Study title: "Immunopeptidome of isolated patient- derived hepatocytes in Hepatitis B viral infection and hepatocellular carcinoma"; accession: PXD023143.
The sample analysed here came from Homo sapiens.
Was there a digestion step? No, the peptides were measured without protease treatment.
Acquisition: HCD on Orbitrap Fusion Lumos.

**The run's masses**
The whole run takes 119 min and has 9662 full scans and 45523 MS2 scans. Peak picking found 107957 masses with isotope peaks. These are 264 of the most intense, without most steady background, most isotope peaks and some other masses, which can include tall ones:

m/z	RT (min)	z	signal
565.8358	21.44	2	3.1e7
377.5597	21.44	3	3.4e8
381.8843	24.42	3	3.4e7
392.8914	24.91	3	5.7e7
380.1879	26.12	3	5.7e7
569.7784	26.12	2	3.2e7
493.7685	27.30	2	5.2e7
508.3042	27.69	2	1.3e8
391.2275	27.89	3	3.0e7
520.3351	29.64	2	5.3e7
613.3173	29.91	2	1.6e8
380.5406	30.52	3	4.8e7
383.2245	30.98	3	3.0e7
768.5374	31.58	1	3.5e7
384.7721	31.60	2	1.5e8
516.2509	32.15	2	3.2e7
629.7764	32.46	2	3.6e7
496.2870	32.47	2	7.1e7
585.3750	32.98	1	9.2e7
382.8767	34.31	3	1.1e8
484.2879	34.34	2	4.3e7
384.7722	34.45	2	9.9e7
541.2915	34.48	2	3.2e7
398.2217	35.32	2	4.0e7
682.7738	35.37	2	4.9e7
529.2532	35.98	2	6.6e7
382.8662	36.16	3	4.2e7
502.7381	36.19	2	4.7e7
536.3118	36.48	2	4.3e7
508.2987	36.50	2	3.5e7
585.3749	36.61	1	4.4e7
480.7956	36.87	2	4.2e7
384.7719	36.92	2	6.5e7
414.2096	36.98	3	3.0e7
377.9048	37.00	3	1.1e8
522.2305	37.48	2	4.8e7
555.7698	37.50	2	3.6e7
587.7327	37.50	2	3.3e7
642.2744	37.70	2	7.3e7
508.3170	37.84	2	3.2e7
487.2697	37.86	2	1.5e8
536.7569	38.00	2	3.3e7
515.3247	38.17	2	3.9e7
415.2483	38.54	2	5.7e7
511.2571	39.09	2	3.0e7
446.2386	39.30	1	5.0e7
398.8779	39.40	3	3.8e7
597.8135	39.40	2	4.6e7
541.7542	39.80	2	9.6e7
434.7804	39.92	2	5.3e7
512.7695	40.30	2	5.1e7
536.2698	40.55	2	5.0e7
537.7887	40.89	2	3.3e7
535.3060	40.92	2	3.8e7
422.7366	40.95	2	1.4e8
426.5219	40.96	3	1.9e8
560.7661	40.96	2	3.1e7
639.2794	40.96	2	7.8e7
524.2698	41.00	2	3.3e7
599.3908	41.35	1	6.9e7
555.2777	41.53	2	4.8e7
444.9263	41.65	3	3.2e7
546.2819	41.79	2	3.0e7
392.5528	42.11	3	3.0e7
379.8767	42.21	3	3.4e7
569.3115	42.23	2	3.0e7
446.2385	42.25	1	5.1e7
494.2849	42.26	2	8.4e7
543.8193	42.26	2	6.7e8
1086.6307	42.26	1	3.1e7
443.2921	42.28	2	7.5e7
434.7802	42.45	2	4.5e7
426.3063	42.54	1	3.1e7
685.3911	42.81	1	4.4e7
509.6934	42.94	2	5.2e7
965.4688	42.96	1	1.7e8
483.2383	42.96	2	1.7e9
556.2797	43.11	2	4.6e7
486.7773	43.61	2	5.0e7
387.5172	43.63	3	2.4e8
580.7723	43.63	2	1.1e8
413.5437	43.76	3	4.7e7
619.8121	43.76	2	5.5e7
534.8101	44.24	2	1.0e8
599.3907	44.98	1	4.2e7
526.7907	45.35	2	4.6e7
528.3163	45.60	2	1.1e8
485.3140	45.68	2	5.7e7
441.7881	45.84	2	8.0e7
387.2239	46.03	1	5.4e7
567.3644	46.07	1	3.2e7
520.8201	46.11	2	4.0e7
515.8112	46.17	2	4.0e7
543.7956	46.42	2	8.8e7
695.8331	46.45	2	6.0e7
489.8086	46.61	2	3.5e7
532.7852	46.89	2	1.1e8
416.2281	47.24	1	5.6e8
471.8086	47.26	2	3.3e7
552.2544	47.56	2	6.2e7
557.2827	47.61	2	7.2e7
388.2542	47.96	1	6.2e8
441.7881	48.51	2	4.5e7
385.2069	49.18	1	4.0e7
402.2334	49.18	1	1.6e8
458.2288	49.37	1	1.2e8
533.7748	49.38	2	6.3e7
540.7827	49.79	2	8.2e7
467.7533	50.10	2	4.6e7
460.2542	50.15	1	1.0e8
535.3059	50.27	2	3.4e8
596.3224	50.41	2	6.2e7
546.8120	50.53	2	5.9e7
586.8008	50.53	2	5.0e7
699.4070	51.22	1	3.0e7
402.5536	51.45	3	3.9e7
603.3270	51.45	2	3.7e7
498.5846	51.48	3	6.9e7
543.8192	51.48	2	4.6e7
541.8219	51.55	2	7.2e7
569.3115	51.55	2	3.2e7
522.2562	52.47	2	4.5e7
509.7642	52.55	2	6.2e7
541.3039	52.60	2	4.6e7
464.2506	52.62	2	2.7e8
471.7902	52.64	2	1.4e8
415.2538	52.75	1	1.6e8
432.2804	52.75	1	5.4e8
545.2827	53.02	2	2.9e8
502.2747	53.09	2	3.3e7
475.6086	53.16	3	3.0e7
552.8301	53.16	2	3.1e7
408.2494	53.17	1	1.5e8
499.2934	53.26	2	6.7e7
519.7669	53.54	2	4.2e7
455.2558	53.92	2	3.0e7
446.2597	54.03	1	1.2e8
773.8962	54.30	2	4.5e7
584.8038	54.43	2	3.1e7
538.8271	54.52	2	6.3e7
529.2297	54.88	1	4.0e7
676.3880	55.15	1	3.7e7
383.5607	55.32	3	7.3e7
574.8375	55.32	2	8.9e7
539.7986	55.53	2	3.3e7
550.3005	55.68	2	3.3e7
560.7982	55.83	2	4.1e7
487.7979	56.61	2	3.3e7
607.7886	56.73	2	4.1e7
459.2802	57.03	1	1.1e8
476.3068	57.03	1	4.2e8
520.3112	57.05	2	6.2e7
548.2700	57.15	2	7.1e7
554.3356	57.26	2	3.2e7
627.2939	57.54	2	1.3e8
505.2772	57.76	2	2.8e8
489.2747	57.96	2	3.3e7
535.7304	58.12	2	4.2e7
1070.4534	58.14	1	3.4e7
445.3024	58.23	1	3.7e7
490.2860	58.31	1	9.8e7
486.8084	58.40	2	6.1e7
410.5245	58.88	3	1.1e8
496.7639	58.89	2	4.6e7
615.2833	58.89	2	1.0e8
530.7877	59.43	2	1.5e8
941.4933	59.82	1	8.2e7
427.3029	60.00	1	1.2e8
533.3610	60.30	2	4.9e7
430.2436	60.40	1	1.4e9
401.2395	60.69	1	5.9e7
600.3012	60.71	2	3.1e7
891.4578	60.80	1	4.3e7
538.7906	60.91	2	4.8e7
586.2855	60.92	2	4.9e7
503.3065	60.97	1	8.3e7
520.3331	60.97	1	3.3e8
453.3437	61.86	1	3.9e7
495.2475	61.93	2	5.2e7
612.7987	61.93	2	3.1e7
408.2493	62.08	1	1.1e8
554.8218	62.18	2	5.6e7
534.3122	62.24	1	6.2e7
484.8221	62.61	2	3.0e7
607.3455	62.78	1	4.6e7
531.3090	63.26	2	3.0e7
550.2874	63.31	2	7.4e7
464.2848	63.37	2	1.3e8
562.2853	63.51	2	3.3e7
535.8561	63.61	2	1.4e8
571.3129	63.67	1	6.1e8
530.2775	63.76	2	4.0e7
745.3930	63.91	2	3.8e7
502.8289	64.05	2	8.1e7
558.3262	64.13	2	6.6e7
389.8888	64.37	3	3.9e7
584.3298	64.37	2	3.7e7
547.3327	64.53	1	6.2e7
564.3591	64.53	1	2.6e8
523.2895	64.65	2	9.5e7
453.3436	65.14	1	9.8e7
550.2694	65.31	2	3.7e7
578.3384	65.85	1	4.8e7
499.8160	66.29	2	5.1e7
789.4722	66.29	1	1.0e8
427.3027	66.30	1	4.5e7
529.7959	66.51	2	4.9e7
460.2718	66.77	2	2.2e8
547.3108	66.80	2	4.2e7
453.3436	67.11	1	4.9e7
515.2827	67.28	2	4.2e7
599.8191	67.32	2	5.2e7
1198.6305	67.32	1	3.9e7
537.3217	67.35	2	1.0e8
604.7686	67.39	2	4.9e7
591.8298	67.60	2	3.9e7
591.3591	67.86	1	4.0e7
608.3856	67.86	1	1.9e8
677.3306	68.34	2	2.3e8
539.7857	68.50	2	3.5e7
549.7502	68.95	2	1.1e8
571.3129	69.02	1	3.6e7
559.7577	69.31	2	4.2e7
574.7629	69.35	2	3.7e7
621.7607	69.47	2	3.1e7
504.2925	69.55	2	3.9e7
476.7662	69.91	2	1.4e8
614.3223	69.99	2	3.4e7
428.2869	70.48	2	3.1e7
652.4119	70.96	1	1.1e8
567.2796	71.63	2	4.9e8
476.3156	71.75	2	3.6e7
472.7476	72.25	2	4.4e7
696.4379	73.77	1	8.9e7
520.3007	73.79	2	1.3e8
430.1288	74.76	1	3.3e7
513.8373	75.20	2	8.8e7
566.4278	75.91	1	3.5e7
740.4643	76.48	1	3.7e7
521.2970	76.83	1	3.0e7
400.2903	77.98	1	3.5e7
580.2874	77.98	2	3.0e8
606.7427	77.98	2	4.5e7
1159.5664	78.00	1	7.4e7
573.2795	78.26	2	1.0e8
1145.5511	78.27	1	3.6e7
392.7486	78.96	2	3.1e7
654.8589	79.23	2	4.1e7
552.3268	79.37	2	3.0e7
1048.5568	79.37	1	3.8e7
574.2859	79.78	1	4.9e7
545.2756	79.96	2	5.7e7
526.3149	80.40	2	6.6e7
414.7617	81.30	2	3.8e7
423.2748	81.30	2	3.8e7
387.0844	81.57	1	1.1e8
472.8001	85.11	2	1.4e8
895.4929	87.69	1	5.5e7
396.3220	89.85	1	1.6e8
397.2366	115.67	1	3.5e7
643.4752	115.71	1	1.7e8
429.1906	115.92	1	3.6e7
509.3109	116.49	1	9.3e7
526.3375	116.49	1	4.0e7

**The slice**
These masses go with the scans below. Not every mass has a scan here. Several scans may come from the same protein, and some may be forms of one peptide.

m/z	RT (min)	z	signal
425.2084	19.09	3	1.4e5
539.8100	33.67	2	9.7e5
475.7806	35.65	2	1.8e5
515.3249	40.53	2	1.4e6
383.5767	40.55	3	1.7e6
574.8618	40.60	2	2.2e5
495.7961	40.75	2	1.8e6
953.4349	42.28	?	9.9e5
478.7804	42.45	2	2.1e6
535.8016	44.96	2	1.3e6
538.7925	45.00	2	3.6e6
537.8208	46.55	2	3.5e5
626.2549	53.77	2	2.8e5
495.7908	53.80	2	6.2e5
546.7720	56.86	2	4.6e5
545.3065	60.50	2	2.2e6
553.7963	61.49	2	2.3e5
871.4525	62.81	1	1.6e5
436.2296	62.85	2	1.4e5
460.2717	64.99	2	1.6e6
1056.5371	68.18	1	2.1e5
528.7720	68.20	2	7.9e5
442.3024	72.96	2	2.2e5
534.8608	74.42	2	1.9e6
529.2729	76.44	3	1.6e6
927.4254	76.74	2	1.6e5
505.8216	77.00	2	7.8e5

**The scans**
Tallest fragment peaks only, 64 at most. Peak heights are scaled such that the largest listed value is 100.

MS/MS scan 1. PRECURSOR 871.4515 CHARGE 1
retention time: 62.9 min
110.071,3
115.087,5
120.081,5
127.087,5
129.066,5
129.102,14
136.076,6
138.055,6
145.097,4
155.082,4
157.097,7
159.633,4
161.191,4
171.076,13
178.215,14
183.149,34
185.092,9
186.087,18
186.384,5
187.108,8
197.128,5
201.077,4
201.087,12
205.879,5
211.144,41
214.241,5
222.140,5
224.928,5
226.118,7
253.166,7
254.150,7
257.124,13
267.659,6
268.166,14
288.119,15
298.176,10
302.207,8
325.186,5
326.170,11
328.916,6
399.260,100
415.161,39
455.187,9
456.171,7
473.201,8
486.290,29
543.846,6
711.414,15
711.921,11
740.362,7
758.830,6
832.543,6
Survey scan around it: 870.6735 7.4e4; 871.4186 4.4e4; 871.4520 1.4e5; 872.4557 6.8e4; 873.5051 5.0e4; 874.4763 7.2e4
Candidates, best first:
#1 GQAESPLGI | 0.99
From: Leucine--tRNA ligase, cytoplasmic (LARS1, Q9P2J5)
Assignments:
186.087	b2
257.124	b3
268.166	internal PLG
288.119	internal AES
298.176	internal SPL
302.207	y3
399.260	y4
455.187	b5-H2O
456.171	b5-NH3
473.201	b5
486.290	y5
740.362	b8

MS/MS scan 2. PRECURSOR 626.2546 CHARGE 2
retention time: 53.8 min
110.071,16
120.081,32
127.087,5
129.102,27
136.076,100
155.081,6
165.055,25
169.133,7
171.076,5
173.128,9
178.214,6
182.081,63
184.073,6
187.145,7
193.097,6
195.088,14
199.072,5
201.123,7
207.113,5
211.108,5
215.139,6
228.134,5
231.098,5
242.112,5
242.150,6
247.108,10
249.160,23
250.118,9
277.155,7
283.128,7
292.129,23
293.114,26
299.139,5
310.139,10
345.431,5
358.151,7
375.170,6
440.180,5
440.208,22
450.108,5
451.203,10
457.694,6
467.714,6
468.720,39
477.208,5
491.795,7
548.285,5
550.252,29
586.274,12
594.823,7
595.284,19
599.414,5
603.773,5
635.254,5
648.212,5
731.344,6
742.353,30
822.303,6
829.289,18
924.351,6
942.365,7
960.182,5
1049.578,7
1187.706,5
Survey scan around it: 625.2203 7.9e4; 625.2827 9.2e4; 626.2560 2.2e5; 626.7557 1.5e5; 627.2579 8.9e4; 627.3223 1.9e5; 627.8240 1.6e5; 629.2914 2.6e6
Candidates, best first: not identified

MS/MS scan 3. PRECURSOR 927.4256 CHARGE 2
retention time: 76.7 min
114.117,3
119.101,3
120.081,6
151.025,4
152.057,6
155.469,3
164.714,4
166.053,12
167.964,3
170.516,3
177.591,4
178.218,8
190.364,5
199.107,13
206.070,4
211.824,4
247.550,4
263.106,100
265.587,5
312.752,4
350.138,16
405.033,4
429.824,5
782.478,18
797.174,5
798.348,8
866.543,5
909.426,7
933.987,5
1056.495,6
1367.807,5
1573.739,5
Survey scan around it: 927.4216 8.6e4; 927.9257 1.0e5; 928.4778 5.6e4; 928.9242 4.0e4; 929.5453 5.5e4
Candidates, best first:
#1 FDTASTGKTFPGFFSPM(+15.99) | 0.90
From: Fibrinogen alpha chain (FGA, P02671)
Assignments:
120.081	Imm-F
166.053	y1
199.107	y2-CH4SO
263.106	b2
350.138	y3
798.348	y7
909.426	b9
1056.495	b10
1573.739	b15-H2O

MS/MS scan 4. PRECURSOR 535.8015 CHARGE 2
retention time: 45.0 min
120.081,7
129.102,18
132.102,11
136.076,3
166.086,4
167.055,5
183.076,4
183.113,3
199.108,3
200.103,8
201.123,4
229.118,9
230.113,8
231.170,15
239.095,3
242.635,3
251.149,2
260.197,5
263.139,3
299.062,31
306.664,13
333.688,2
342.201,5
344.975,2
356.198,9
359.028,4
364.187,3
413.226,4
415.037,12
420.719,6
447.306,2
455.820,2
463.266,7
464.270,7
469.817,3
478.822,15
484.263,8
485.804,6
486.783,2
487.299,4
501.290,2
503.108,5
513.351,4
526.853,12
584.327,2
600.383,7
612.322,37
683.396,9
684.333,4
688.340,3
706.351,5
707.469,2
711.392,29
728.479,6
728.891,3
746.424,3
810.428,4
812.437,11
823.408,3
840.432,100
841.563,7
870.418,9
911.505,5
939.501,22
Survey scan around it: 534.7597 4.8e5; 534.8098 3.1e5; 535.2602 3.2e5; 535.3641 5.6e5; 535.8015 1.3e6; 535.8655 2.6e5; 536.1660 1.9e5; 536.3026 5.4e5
Candidates, best first:
#1 RQQAQVEVI | 0.99
From: Intermembrane lipid transfer protein VPS13C (VPS13C, Q709C8)
Assignments:
132.102	y1
200.103	internal QA
201.123	internal VE-CO
229.118	internal VE
231.170	y2
242.635	b4++
306.664	b5++
342.201	y3-H2O
356.198	b6++
413.226	b3
420.719	b7++
484.263	b4
584.327	a5
612.322	b5
683.396	a6
711.392	b6
812.437	a7
823.408	b7-NH3
840.432	b7
911.505	a8
939.501	b8

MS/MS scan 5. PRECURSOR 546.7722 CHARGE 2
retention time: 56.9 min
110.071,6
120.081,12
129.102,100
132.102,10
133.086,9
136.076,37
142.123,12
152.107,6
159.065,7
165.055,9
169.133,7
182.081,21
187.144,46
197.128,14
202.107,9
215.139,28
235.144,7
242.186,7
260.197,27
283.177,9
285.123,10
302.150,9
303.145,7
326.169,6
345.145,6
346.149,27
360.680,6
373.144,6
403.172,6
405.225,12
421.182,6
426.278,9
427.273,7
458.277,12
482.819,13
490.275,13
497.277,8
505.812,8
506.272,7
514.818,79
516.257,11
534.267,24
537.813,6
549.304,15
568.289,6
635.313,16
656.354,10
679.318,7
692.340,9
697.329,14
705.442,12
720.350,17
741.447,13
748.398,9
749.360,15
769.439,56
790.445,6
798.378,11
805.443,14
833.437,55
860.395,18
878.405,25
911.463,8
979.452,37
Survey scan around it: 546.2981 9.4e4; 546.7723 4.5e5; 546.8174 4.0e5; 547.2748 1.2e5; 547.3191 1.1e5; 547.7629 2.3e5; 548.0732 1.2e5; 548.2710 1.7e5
Candidates, best first:
#1 LTEGPHLYY | 0.99
From: 3-phosphoinositide-dependent protein kinase 1 (PDPK1, O15530)
Assignments:
110.071	Imm-H
136.076	Imm-Y
182.081	y1
187.144	a2
197.128	b2-H2O
215.139	b2
326.169	b3-H2O
345.145	y2
405.225	internal GPHL
421.182	internal EGPH
635.313	b6
692.340	y5
748.398	b7
749.360	y6
860.395	y7-H2O
878.405	y7
911.463	b8
979.452	y8

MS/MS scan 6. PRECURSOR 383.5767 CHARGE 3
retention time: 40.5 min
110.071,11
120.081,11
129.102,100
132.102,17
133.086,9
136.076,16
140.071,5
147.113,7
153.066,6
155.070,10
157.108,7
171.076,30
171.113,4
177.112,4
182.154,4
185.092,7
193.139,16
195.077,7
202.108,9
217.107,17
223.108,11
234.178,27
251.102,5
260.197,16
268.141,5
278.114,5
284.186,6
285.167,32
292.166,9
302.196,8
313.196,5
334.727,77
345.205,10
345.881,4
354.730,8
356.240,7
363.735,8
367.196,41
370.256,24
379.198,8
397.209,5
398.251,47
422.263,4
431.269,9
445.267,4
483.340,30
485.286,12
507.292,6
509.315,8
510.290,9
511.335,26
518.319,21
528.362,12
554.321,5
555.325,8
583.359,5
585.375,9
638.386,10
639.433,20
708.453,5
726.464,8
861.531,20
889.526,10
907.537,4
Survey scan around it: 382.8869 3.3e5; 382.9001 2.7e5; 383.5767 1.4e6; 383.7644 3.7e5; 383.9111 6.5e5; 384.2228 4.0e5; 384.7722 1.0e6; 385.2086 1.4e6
Candidates, best first:
#1 RQLLKSYKI | 0.99
From: Intermembrane lipid transfer protein VPS13C (VPS13C, Q709C8)
Assignments:
132.102	y1
136.076	Imm-Y
260.197	y2
268.141	b2-NH3
285.167	b2
354.730	b6-H2O++
363.735	b6++
370.256	a3
379.198	internal KSY
398.251	b3
445.267	b7++
483.340	a4
507.292	internal KSYK
509.315	b8++
510.290	y4
511.335	b4
638.386	y5
639.433	b5
708.453	b6-H2O
726.464	b6
861.531	a7
889.526	b7

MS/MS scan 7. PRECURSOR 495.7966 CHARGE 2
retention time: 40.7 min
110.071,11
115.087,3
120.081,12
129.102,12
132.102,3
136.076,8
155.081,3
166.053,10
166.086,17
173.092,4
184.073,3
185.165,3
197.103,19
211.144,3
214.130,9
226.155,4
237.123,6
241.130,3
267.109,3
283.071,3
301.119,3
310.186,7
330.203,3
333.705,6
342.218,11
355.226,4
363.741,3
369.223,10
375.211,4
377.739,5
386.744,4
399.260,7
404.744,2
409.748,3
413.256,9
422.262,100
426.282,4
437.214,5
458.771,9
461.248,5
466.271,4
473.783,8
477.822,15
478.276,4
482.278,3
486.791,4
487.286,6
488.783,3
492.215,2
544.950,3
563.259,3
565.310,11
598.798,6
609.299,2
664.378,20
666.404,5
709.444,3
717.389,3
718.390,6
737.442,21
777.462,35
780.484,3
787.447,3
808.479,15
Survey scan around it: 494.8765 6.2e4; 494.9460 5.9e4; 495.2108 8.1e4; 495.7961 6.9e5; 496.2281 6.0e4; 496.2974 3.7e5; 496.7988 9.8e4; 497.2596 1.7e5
Candidates, best first:
#1 GRLVTRAAF | 0.99
From: Glyceraldehyde-3-phosphate dehydrogenase (GAPDH, P04406)
Assignments:
120.081	Imm-F
166.086	y1
197.103	b2-NH3
214.130	b2
237.123	y2
310.186	b3-NH3
333.705	b6-NH3++
342.218	b6++
369.223	b7-NH3++
377.739	b7++
404.744	b8-NH3++
413.256	b8++
426.282	b4
458.771	y8-NH3++
486.791	p-H2O++
487.286	p-NH3++
565.310	y5
664.378	y6
666.404	b6-NH3
737.442	b7-NH3
777.462	y7
808.479	b8-NH3

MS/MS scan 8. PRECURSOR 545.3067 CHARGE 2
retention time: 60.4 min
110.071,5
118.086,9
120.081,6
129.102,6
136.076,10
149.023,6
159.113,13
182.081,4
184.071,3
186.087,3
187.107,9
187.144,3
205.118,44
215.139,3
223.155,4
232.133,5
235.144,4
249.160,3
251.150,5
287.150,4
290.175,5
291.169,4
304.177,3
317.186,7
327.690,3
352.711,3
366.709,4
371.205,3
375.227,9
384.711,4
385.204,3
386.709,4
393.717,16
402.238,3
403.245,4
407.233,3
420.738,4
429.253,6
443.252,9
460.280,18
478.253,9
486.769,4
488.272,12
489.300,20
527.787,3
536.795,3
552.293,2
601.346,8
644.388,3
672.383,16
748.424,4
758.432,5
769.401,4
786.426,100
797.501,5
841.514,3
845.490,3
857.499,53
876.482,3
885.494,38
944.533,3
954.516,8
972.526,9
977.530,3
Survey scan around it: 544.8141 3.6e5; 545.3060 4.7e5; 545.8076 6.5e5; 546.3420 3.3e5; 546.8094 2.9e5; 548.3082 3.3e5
Candidates, best first:
#1 FRVPTANVSV | 0.99
From: Glyceraldehyde-3-phosphate dehydrogenase (GAPDH, P04406)
Assignments:
118.086	y1
120.081	Imm-F
186.087	internal AN
187.107	y2-H2O
205.118	y2
287.150	b2-NH3
304.177	b2
327.690	b6-H2O++
384.711	b7-H2O++
385.204	b7-NH3++
393.717	b7++
403.245	b3
443.252	b8++
478.253	b9-NH3++
486.769	b9++
536.795	p-NH3++
601.346	b5
644.388	a6
672.383	b6
758.432	a7
769.401	b7-NH3
786.426	b7
857.499	a8
885.494	b8
944.533	a9
954.516	b9-H2O
972.526	b9

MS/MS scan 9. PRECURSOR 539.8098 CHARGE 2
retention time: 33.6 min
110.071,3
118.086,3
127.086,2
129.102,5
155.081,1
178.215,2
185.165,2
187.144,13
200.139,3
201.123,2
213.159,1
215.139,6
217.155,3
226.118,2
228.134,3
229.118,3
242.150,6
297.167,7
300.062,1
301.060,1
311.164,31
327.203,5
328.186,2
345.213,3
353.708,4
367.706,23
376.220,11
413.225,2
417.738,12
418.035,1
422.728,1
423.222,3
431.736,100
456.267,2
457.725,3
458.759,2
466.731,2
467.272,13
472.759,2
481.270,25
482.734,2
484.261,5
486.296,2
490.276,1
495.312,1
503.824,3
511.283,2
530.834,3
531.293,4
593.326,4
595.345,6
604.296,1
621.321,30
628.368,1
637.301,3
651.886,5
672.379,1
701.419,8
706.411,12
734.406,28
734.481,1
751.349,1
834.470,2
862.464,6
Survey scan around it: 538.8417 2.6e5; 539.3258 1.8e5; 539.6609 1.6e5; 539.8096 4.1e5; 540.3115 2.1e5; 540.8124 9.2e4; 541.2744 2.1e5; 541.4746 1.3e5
Candidates, best first:
#1 RQQAHIQVV | 0.99
From: DNA-directed RNA polymerase III subunit RPC1 (POLR3A, O14802)
Assignments:
110.071	Imm-H
118.086	y1
200.139	internal QV-CO
217.155	y2
228.134	internal QV
242.150	internal IQ
311.164	b5++
327.203	y3-H2O
328.186	y3-NH3
345.213	y3
367.706	b6++
413.225	b3
422.728	b7-H2O++
423.222	b7-NH3++
431.736	b7++
456.267	a4
472.759	b8-NH3++
481.270	b8++
484.261	b4
531.293	p-NH3++
593.326	a5
604.296	b5-NH3
621.321	b5
706.411	a6
734.406	b6
834.470	a7
862.464	b7

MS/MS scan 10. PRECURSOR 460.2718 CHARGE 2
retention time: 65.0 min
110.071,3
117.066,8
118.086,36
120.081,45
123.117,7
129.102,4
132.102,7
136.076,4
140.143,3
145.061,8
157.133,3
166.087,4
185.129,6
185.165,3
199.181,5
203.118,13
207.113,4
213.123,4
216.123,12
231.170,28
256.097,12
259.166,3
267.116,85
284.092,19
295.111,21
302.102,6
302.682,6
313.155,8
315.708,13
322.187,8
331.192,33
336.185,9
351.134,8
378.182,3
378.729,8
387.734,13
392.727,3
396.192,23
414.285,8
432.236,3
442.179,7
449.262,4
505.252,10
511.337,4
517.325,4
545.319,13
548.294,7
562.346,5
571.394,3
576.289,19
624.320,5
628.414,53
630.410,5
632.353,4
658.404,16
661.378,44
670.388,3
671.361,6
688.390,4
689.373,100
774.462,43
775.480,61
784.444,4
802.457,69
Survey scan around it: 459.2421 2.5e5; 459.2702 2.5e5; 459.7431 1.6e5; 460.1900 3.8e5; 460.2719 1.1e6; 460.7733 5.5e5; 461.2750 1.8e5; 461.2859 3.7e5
Candidates, best first:
#1 GSFGRALLV | 0.99
From: Serine/threonine-protein kinase Nek3 (NEK3, P51956)
Assignments:
117.066	a2
118.086	y1
120.081	Imm-F
145.061	b2
157.133	internal AL-CO
185.129	internal AL
231.170	y2
336.185	b7-H2O++
392.727	b8-H2O++
432.236	internal FGRA
505.252	b5
548.294	a6
571.394	y5
576.289	b6
628.414	y6
661.378	a7
671.361	b7-H2O
689.373	b7
774.462	a8
775.480	y7
784.444	b8-H2O
802.457	b8

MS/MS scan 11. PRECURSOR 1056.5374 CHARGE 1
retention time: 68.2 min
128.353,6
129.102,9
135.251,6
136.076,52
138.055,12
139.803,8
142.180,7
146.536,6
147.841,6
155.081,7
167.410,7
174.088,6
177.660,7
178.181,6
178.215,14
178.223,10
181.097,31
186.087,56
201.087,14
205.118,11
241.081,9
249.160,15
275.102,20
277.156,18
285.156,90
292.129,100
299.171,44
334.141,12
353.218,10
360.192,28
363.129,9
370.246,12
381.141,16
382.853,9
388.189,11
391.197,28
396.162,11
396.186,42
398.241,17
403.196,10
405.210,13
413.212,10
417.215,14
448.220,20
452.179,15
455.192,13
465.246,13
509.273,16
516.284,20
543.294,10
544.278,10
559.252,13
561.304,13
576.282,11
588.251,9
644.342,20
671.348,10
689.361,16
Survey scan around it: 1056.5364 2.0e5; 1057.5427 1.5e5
Candidates, best first:
#1 YQVGQLYSV | 0.99
From: Phosphatidylinositol transfer protein alpha isoform (PITPNA, Q00169) (or a close relative)
Assignments:
136.076	Imm-Y
205.118	y2
285.156	internal QVG
292.129	b2
299.171	internal GQL
391.197	b3
398.241	internal VGQL
405.210	internal QLY
413.212	internal QVGQ
448.220	b4
559.252	b5-NH3
576.282	b5
671.348	b6-H2O
689.361	b6

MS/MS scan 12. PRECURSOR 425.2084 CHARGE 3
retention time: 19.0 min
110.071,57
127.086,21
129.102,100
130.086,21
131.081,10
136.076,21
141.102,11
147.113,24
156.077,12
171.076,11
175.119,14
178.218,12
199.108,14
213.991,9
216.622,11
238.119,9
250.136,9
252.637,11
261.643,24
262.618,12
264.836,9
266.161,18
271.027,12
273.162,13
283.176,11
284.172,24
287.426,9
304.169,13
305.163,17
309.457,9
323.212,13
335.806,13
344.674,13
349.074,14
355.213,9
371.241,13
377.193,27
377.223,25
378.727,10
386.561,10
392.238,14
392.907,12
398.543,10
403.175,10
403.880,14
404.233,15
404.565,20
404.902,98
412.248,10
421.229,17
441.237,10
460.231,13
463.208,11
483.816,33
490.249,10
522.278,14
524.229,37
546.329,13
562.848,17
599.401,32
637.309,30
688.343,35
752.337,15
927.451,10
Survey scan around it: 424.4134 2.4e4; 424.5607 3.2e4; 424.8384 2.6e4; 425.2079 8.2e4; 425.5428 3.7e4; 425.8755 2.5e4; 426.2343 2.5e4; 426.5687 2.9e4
Candidates, best first:
#1 YRGM(+15.99)LDTHHK | 0.99
From: Eukaryotic translation initiation factor 5 (EIF5, P55010)
Assignments:
110.071	Imm-H
129.102	y1-H2O
130.086	y1-NH3
136.076	Imm-Y
147.113	y1
252.637	y4-H2O++
261.643	y4++
262.618	b4++
266.161	y2-H2O
284.172	y2
377.193	b3
421.229	y3
460.231	b4-CH4SO
522.278	y4
524.229	b4
637.309	b5
688.343	b6-CH4SO
752.337	b6

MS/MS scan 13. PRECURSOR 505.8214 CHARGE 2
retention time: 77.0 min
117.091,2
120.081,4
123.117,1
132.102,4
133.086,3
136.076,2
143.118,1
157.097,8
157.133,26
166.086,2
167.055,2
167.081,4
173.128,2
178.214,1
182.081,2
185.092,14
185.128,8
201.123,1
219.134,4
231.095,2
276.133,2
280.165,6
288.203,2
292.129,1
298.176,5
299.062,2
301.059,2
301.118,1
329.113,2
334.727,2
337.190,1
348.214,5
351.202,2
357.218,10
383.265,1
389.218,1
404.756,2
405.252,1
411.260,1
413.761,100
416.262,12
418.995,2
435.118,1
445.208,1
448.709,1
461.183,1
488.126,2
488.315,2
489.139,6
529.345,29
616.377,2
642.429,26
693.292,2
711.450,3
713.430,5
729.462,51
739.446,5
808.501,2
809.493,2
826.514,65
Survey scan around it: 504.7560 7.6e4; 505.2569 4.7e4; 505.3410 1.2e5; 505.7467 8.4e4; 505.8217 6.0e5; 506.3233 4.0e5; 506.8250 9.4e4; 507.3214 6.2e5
Candidates, best first:
#1 ALPSILQRI | 0.99
From: Vacuolar protein sorting-associated protein 8 homolog (VPS8, Q8N3P4)
Assignments:
132.102	y1
157.097	internal PS-CO
157.133	a2
167.081	internal PS-H2O
173.128	internal SI-CO
185.092	internal PS
185.128	b2
201.123	internal SI
280.165	internal LPS-H2O
288.203	y2
298.176	internal LPS
351.202	b4-H2O
404.756	y7-H2O++
405.252	y7-NH3++
411.260	internal LPSI
413.761	y7++
416.262	y3
529.345	y4
642.429	y5
711.450	y6-H2O
729.462	y6
808.501	y7-H2O
809.493	y7-NH3
826.514	y7

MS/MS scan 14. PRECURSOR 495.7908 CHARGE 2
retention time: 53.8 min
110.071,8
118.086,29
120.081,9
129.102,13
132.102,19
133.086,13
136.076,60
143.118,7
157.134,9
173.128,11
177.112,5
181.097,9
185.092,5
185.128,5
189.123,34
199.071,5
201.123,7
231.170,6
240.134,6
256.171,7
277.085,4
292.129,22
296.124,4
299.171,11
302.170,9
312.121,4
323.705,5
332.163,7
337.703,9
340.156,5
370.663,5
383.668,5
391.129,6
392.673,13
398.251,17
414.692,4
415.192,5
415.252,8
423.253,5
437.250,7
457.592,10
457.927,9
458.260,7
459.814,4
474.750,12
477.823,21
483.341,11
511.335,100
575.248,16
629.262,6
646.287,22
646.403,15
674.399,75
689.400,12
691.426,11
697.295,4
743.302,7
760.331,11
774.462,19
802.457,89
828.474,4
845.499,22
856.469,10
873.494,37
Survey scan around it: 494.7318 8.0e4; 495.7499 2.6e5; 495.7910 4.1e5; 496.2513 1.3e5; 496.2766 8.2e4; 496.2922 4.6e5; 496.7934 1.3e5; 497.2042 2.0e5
Candidates, best first:
#1 RQLLYQAV | 0.98
From: STAGA complex 65 subunit gamma (SUPT7L, O94864)
Assignments:
118.086	y1
136.076	Imm-Y
189.123	y2
256.171	b4++
292.129	internal YQ
299.171	y3-H2O
337.703	b5++
398.251	b3
437.250	b7++
483.341	a4
511.335	b4
646.403	a5
674.399	b5
774.462	a6
802.457	b6
845.499	a7
856.469	b7-NH3
873.494	b7

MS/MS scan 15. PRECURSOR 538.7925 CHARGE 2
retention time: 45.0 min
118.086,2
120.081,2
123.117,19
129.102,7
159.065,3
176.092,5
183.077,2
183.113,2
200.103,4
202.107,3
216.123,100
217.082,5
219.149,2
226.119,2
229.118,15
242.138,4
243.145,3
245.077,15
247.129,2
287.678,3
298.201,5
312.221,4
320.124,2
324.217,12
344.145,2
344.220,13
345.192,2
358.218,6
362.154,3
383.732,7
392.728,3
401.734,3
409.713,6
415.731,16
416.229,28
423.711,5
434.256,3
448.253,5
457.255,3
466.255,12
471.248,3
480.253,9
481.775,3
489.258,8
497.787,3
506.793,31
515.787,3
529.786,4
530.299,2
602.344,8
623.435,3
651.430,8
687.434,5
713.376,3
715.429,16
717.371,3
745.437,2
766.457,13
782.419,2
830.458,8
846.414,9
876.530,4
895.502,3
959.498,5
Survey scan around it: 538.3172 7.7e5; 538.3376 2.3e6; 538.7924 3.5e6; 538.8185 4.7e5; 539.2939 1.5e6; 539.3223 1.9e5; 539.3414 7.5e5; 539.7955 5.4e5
Candidates, best first:
#1 RM(+15.99)KGLIDEV | 0.99
From: Fibrinogen alpha chain (FGA, P02671)
Assignments:
118.086	y1
229.118	y2-H2O
247.129	y2
344.145	y3-H2O
358.218	b6++
362.154	y3
415.731	b7++
471.248	b4-H2O
480.253	b8++
489.258	b4
506.793	p-CH4SO++
529.786	p-H2O++
602.344	b5
651.430	b6-CH4SO
687.434	a6
715.429	b6
766.457	b7-CH4SO
830.458	b7
895.502	b8-CH4SO
959.498	b8

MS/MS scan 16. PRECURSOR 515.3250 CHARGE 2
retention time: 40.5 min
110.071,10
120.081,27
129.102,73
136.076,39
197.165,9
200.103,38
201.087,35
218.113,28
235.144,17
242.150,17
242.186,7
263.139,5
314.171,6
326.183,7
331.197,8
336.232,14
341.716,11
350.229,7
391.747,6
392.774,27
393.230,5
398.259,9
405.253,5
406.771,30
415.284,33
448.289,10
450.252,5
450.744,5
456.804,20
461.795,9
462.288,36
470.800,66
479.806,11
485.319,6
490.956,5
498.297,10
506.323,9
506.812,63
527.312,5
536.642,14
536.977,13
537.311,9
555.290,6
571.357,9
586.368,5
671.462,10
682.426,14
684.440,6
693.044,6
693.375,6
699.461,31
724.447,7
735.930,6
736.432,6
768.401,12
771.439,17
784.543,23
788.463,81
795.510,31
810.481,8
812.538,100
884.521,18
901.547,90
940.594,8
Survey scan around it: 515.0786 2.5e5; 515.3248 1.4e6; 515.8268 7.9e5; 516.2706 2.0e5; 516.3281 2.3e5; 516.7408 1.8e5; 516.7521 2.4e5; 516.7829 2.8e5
Candidates, best first:
#1 KLSRTILQA | 0.99
From: Intermembrane lipid transfer protein VPS13C (VPS13C, Q709C8)
Assignments:
200.103	y2-H2O
201.087	y2-NH3
218.113	y2
242.150	internal LQ
242.186	b2
314.171	y3-NH3
331.197	y3
341.716	b6-NH3++
350.229	b6++
398.259	b7-NH3++
406.771	b7++
461.795	b8-H2O++
462.288	b8-NH3++
470.800	b8++
485.319	b4
506.323	p-H2O++
506.812	p-NH3++
586.368	b5
682.426	b6-NH3
771.439	y7-NH3
784.543	a7
788.463	y7
795.510	b7-NH3
812.538	b7
884.521	y8-NH3
901.547	y8
940.594	b8

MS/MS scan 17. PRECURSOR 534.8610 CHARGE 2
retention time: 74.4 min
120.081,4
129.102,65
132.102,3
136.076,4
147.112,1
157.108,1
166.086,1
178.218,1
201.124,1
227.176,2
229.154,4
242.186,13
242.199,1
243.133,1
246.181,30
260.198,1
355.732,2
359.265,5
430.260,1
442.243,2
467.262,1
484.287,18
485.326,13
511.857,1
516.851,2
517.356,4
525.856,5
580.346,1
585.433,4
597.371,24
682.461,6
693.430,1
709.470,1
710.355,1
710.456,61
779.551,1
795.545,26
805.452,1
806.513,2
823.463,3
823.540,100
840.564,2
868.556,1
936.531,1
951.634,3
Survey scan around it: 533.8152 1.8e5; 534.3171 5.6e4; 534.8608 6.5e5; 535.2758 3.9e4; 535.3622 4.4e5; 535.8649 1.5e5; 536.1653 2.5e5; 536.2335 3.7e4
Candidates, best first:
#1 RIVDILLKV | 0.99
From: Vacuolar protein sorting-associated protein 8 homolog (VPS8, Q8N3P4)
Assignments:
227.176	internal IL
229.154	y2-NH3
242.186	internal LK
242.199	a2
246.181	y2
355.732	b6++
359.265	y3
467.262	b4-NH3
484.287	b4
525.856	p-H2O++
580.346	b5-NH3
585.433	y5
597.371	b5
682.461	a6
693.430	b6-NH3
710.456	b6
795.545	a7
806.513	b7-NH3
823.540	b7
951.634	b8

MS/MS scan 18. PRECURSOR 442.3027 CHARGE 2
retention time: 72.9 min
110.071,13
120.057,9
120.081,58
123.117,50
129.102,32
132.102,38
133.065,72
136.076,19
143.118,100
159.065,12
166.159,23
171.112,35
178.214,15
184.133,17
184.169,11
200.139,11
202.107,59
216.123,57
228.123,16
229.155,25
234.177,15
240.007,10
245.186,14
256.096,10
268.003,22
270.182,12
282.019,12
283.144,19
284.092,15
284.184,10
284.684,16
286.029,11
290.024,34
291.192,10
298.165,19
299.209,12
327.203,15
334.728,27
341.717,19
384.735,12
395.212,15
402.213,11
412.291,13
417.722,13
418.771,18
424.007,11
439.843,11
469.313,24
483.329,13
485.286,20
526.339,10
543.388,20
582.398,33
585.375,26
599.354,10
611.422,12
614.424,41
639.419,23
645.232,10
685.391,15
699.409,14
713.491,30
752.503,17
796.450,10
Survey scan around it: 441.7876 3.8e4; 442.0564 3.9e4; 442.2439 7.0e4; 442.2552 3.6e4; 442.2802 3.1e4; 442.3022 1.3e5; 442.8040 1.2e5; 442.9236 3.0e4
Candidates, best first:
#1 GLVAKGLLL | 0.90
#2 GLVAKGLLI | 0.10
From: Interleukin enhancer-binding factor 3 (ILF3, Q12906) (or a close relative)
Assignments for the first candidate:
132.102	y1
143.118	a2
171.112	b2
245.186	y2
270.182	b3
299.209	internal VAK
412.291	internal LVAK
469.313	b5
526.339	b6
543.388	y5
611.422	a7
614.424	y6
639.419	b7
713.491	y7
752.503	b8

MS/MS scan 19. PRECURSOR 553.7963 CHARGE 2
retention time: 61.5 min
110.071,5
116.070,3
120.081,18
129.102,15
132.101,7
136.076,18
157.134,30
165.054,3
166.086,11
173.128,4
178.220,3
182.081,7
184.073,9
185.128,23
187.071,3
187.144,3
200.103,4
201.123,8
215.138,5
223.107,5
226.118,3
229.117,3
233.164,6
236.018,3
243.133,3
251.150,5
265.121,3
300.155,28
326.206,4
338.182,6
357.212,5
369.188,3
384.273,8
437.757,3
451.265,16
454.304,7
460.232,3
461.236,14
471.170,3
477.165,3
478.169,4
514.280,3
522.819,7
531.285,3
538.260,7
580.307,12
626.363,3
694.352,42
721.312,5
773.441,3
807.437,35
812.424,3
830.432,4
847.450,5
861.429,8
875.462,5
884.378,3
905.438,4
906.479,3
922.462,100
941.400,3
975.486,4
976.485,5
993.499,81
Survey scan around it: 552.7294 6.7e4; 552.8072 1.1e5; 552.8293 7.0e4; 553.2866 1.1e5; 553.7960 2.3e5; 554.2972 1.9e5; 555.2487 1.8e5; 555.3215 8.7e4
Candidates, best first:
#1 IADLNELRY | 0.99
From: Translin-associated factor X-interacting protein 1 (TSNAXIP1, Q2TAA8)
Assignments:
136.076	Imm-Y
157.134	a2
182.081	y1
185.128	b2
187.071	internal AD
201.123	internal DL-CO
215.138	internal EL-CO
229.117	internal DL
243.133	internal EL
300.155	b3
338.182	y2
451.265	y3
580.307	y4
694.352	y5
807.437	y6
905.438	y7-NH3
922.462	y7
975.486	y8-H2O
976.485	y8-H2O isotope
993.499	y8

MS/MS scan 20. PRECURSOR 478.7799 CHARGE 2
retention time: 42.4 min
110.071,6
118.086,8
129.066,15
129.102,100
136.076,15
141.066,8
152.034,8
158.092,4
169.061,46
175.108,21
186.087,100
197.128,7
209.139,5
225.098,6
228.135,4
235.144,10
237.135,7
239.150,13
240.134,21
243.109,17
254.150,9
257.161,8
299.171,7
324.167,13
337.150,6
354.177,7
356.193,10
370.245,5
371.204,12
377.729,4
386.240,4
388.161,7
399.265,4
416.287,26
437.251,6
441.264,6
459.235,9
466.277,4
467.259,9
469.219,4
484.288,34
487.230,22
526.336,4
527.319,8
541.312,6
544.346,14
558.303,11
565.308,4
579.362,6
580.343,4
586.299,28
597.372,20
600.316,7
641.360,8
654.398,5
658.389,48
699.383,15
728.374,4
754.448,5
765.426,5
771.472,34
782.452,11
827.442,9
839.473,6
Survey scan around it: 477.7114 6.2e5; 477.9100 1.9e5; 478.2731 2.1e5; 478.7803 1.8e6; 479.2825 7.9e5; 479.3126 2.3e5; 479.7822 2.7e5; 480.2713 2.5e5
Candidates, best first:
#1 GQINQKLGV | 0.99
From: Small subunit processome component 20 homolog (UTP20, O75691)
Assignments:
118.086	y1
158.092	a2
169.061	b2-NH3
175.108	y2
186.087	b2
228.135	internal IN
243.109	internal NQ
257.161	internal QK
299.171	b3
356.193	internal QIN
370.245	internal QKL
371.204	internal NQK
377.729	y7-NH3++
386.240	y7++
399.265	y4-NH3
416.287	y4
484.288	internal INQK
527.319	y5-NH3
544.346	y5
641.360	y6-NH3
658.389	y6
754.448	y7-NH3
765.426	b7-NH3
771.472	y7
782.452	b7
839.473	b8

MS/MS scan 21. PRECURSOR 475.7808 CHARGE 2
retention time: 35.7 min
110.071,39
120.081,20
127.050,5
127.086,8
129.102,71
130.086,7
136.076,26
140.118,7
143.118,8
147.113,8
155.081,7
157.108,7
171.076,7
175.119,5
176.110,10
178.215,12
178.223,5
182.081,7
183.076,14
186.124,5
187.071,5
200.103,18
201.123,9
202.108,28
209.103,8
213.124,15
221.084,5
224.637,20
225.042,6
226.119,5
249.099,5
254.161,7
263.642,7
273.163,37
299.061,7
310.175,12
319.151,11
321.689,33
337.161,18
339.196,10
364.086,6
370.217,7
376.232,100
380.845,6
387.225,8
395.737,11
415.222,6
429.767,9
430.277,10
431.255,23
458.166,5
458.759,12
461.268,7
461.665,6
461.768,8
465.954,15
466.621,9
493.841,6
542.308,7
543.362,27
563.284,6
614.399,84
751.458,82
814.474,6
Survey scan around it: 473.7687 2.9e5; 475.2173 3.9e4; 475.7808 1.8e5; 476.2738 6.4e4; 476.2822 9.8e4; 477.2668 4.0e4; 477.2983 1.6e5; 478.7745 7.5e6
Candidates, best first:
#1 AQHALRLAA | 0.99
From: Interleukin enhancer-binding factor 3 (ILF3, Q12906)
Assignments:
110.071	Imm-H
183.076	b2-NH3
200.103	b2
209.103	internal HA
319.151	b3-H2O
337.161	b3
339.196	b6++
376.232	y7++
387.225	b7-NH3++
395.737	b7++
430.277	y4
431.255	b8++
543.362	y5
614.399	y6
751.458	y7

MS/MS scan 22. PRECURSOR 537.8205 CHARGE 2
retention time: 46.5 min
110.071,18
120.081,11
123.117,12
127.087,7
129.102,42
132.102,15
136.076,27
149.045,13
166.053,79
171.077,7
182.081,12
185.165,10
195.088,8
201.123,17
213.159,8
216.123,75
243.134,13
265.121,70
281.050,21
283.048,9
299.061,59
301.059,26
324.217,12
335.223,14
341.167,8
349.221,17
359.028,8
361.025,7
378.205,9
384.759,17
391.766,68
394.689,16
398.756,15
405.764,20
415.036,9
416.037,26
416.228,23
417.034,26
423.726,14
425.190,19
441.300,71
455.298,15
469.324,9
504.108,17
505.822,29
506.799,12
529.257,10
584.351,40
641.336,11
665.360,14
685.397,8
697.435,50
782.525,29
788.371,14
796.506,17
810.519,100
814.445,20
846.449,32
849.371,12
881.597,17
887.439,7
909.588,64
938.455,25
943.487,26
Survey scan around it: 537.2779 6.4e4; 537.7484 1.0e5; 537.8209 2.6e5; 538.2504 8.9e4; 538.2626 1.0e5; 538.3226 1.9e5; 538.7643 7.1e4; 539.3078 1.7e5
Candidates, best first:
#1 ARLKDIIVM(+15.99) | 0.90
From: Intermembrane lipid transfer protein VPS13C (VPS13C, Q709C8)
Assignments:
166.053	y1
201.123	y2-CH4SO
265.121	y2
349.221	b6++
378.205	y3
405.764	b7++
455.298	b8++
469.324	b4
505.822	p-CH4SO++
584.351	b5
697.435	b6
782.525	a7
810.519	b7
881.597	a8
909.588	b8

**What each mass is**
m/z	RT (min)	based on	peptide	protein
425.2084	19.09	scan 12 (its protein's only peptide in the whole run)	YRGM(+15.99)LDTHHK	EIF5 (rests on one peptide)
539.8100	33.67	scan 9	RQQAHIQVV	POLR3A
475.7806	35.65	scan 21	AQHALRLAA	ILF3
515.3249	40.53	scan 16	KLSRTILQA	VPS13C
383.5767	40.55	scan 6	RQLLKSYKI	VPS13C
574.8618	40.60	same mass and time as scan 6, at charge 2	RQLLKSYKI	VPS13C
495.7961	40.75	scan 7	GRLVTRAAF	GAPDH
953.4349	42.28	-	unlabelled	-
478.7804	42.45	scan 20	GQINQKLGV	UTP20
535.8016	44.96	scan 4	RQQAQVEVI	VPS13C
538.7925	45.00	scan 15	RM(+15.99)KGLIDEV	FGA
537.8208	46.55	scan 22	ARLKDIIVM(+15.99)	VPS13C
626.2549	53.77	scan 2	unlabelled	-
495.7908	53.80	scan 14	RQLLYQAV	SUPT7L
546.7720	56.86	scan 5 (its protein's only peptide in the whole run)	LTEGPHLYY	PDPK1 (rests on one peptide)
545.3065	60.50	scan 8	FRVPTANVSV	GAPDH
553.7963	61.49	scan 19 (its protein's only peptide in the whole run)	IADLNELRY	TSNAXIP1 (rests on one peptide)
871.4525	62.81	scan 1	GQAESPLGI	LARS1
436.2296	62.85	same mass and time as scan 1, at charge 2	GQAESPLGI	LARS1
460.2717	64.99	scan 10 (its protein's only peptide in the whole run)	GSFGRALLV	NEK3 (rests on one peptide)
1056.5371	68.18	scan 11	YQVGQLYSV	PITPNA (or a close relative)
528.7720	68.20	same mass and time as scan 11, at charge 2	YQVGQLYSV	PITPNA (or a close relative)
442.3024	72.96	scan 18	GLVAKGLLL	ILF3 (or a close relative)
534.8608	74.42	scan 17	RIVDILLKV	VPS8
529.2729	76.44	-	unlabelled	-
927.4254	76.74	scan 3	FDTASTGKTFPGFFSPM(+15.99)	FGA
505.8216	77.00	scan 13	ALPSILQRI	VPS8

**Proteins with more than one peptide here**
- Scans 3 and 15: 2 peptides of Fibrinogen alpha chain (FGA, P02671). These scans cover residues 69-77 and 520-536 of its 866 residues.
- Scans 4, 6, 16 and 22: 4 peptides of Intermembrane lipid transfer protein VPS13C (VPS13C, Q709C8). These scans cover residues 402-410, 445-453, 1642-1650 and 1815-1823 of its 3753 residues.
- Scans 7 and 8: 2 peptides of Glyceraldehyde-3-phosphate dehydrogenase (GAPDH, P04406). These scans cover residues 15-23 and 233-242 of its 335 residues.
- Scans 13 and 17: 2 peptides of Vacuolar protein sorting-associated protein 8 homolog (VPS8, Q8N3P4). These scans cover residues 811-819 and 1185-1193 of its 1428 residues.
- Scans 18 and 21: 2 peptides of Interleukin enhancer-binding factor 3 (ILF3, Q12906). These scans cover residues 96-104 and 318-326 of its 894 residues. 1 of the peptides could also come from a close relative.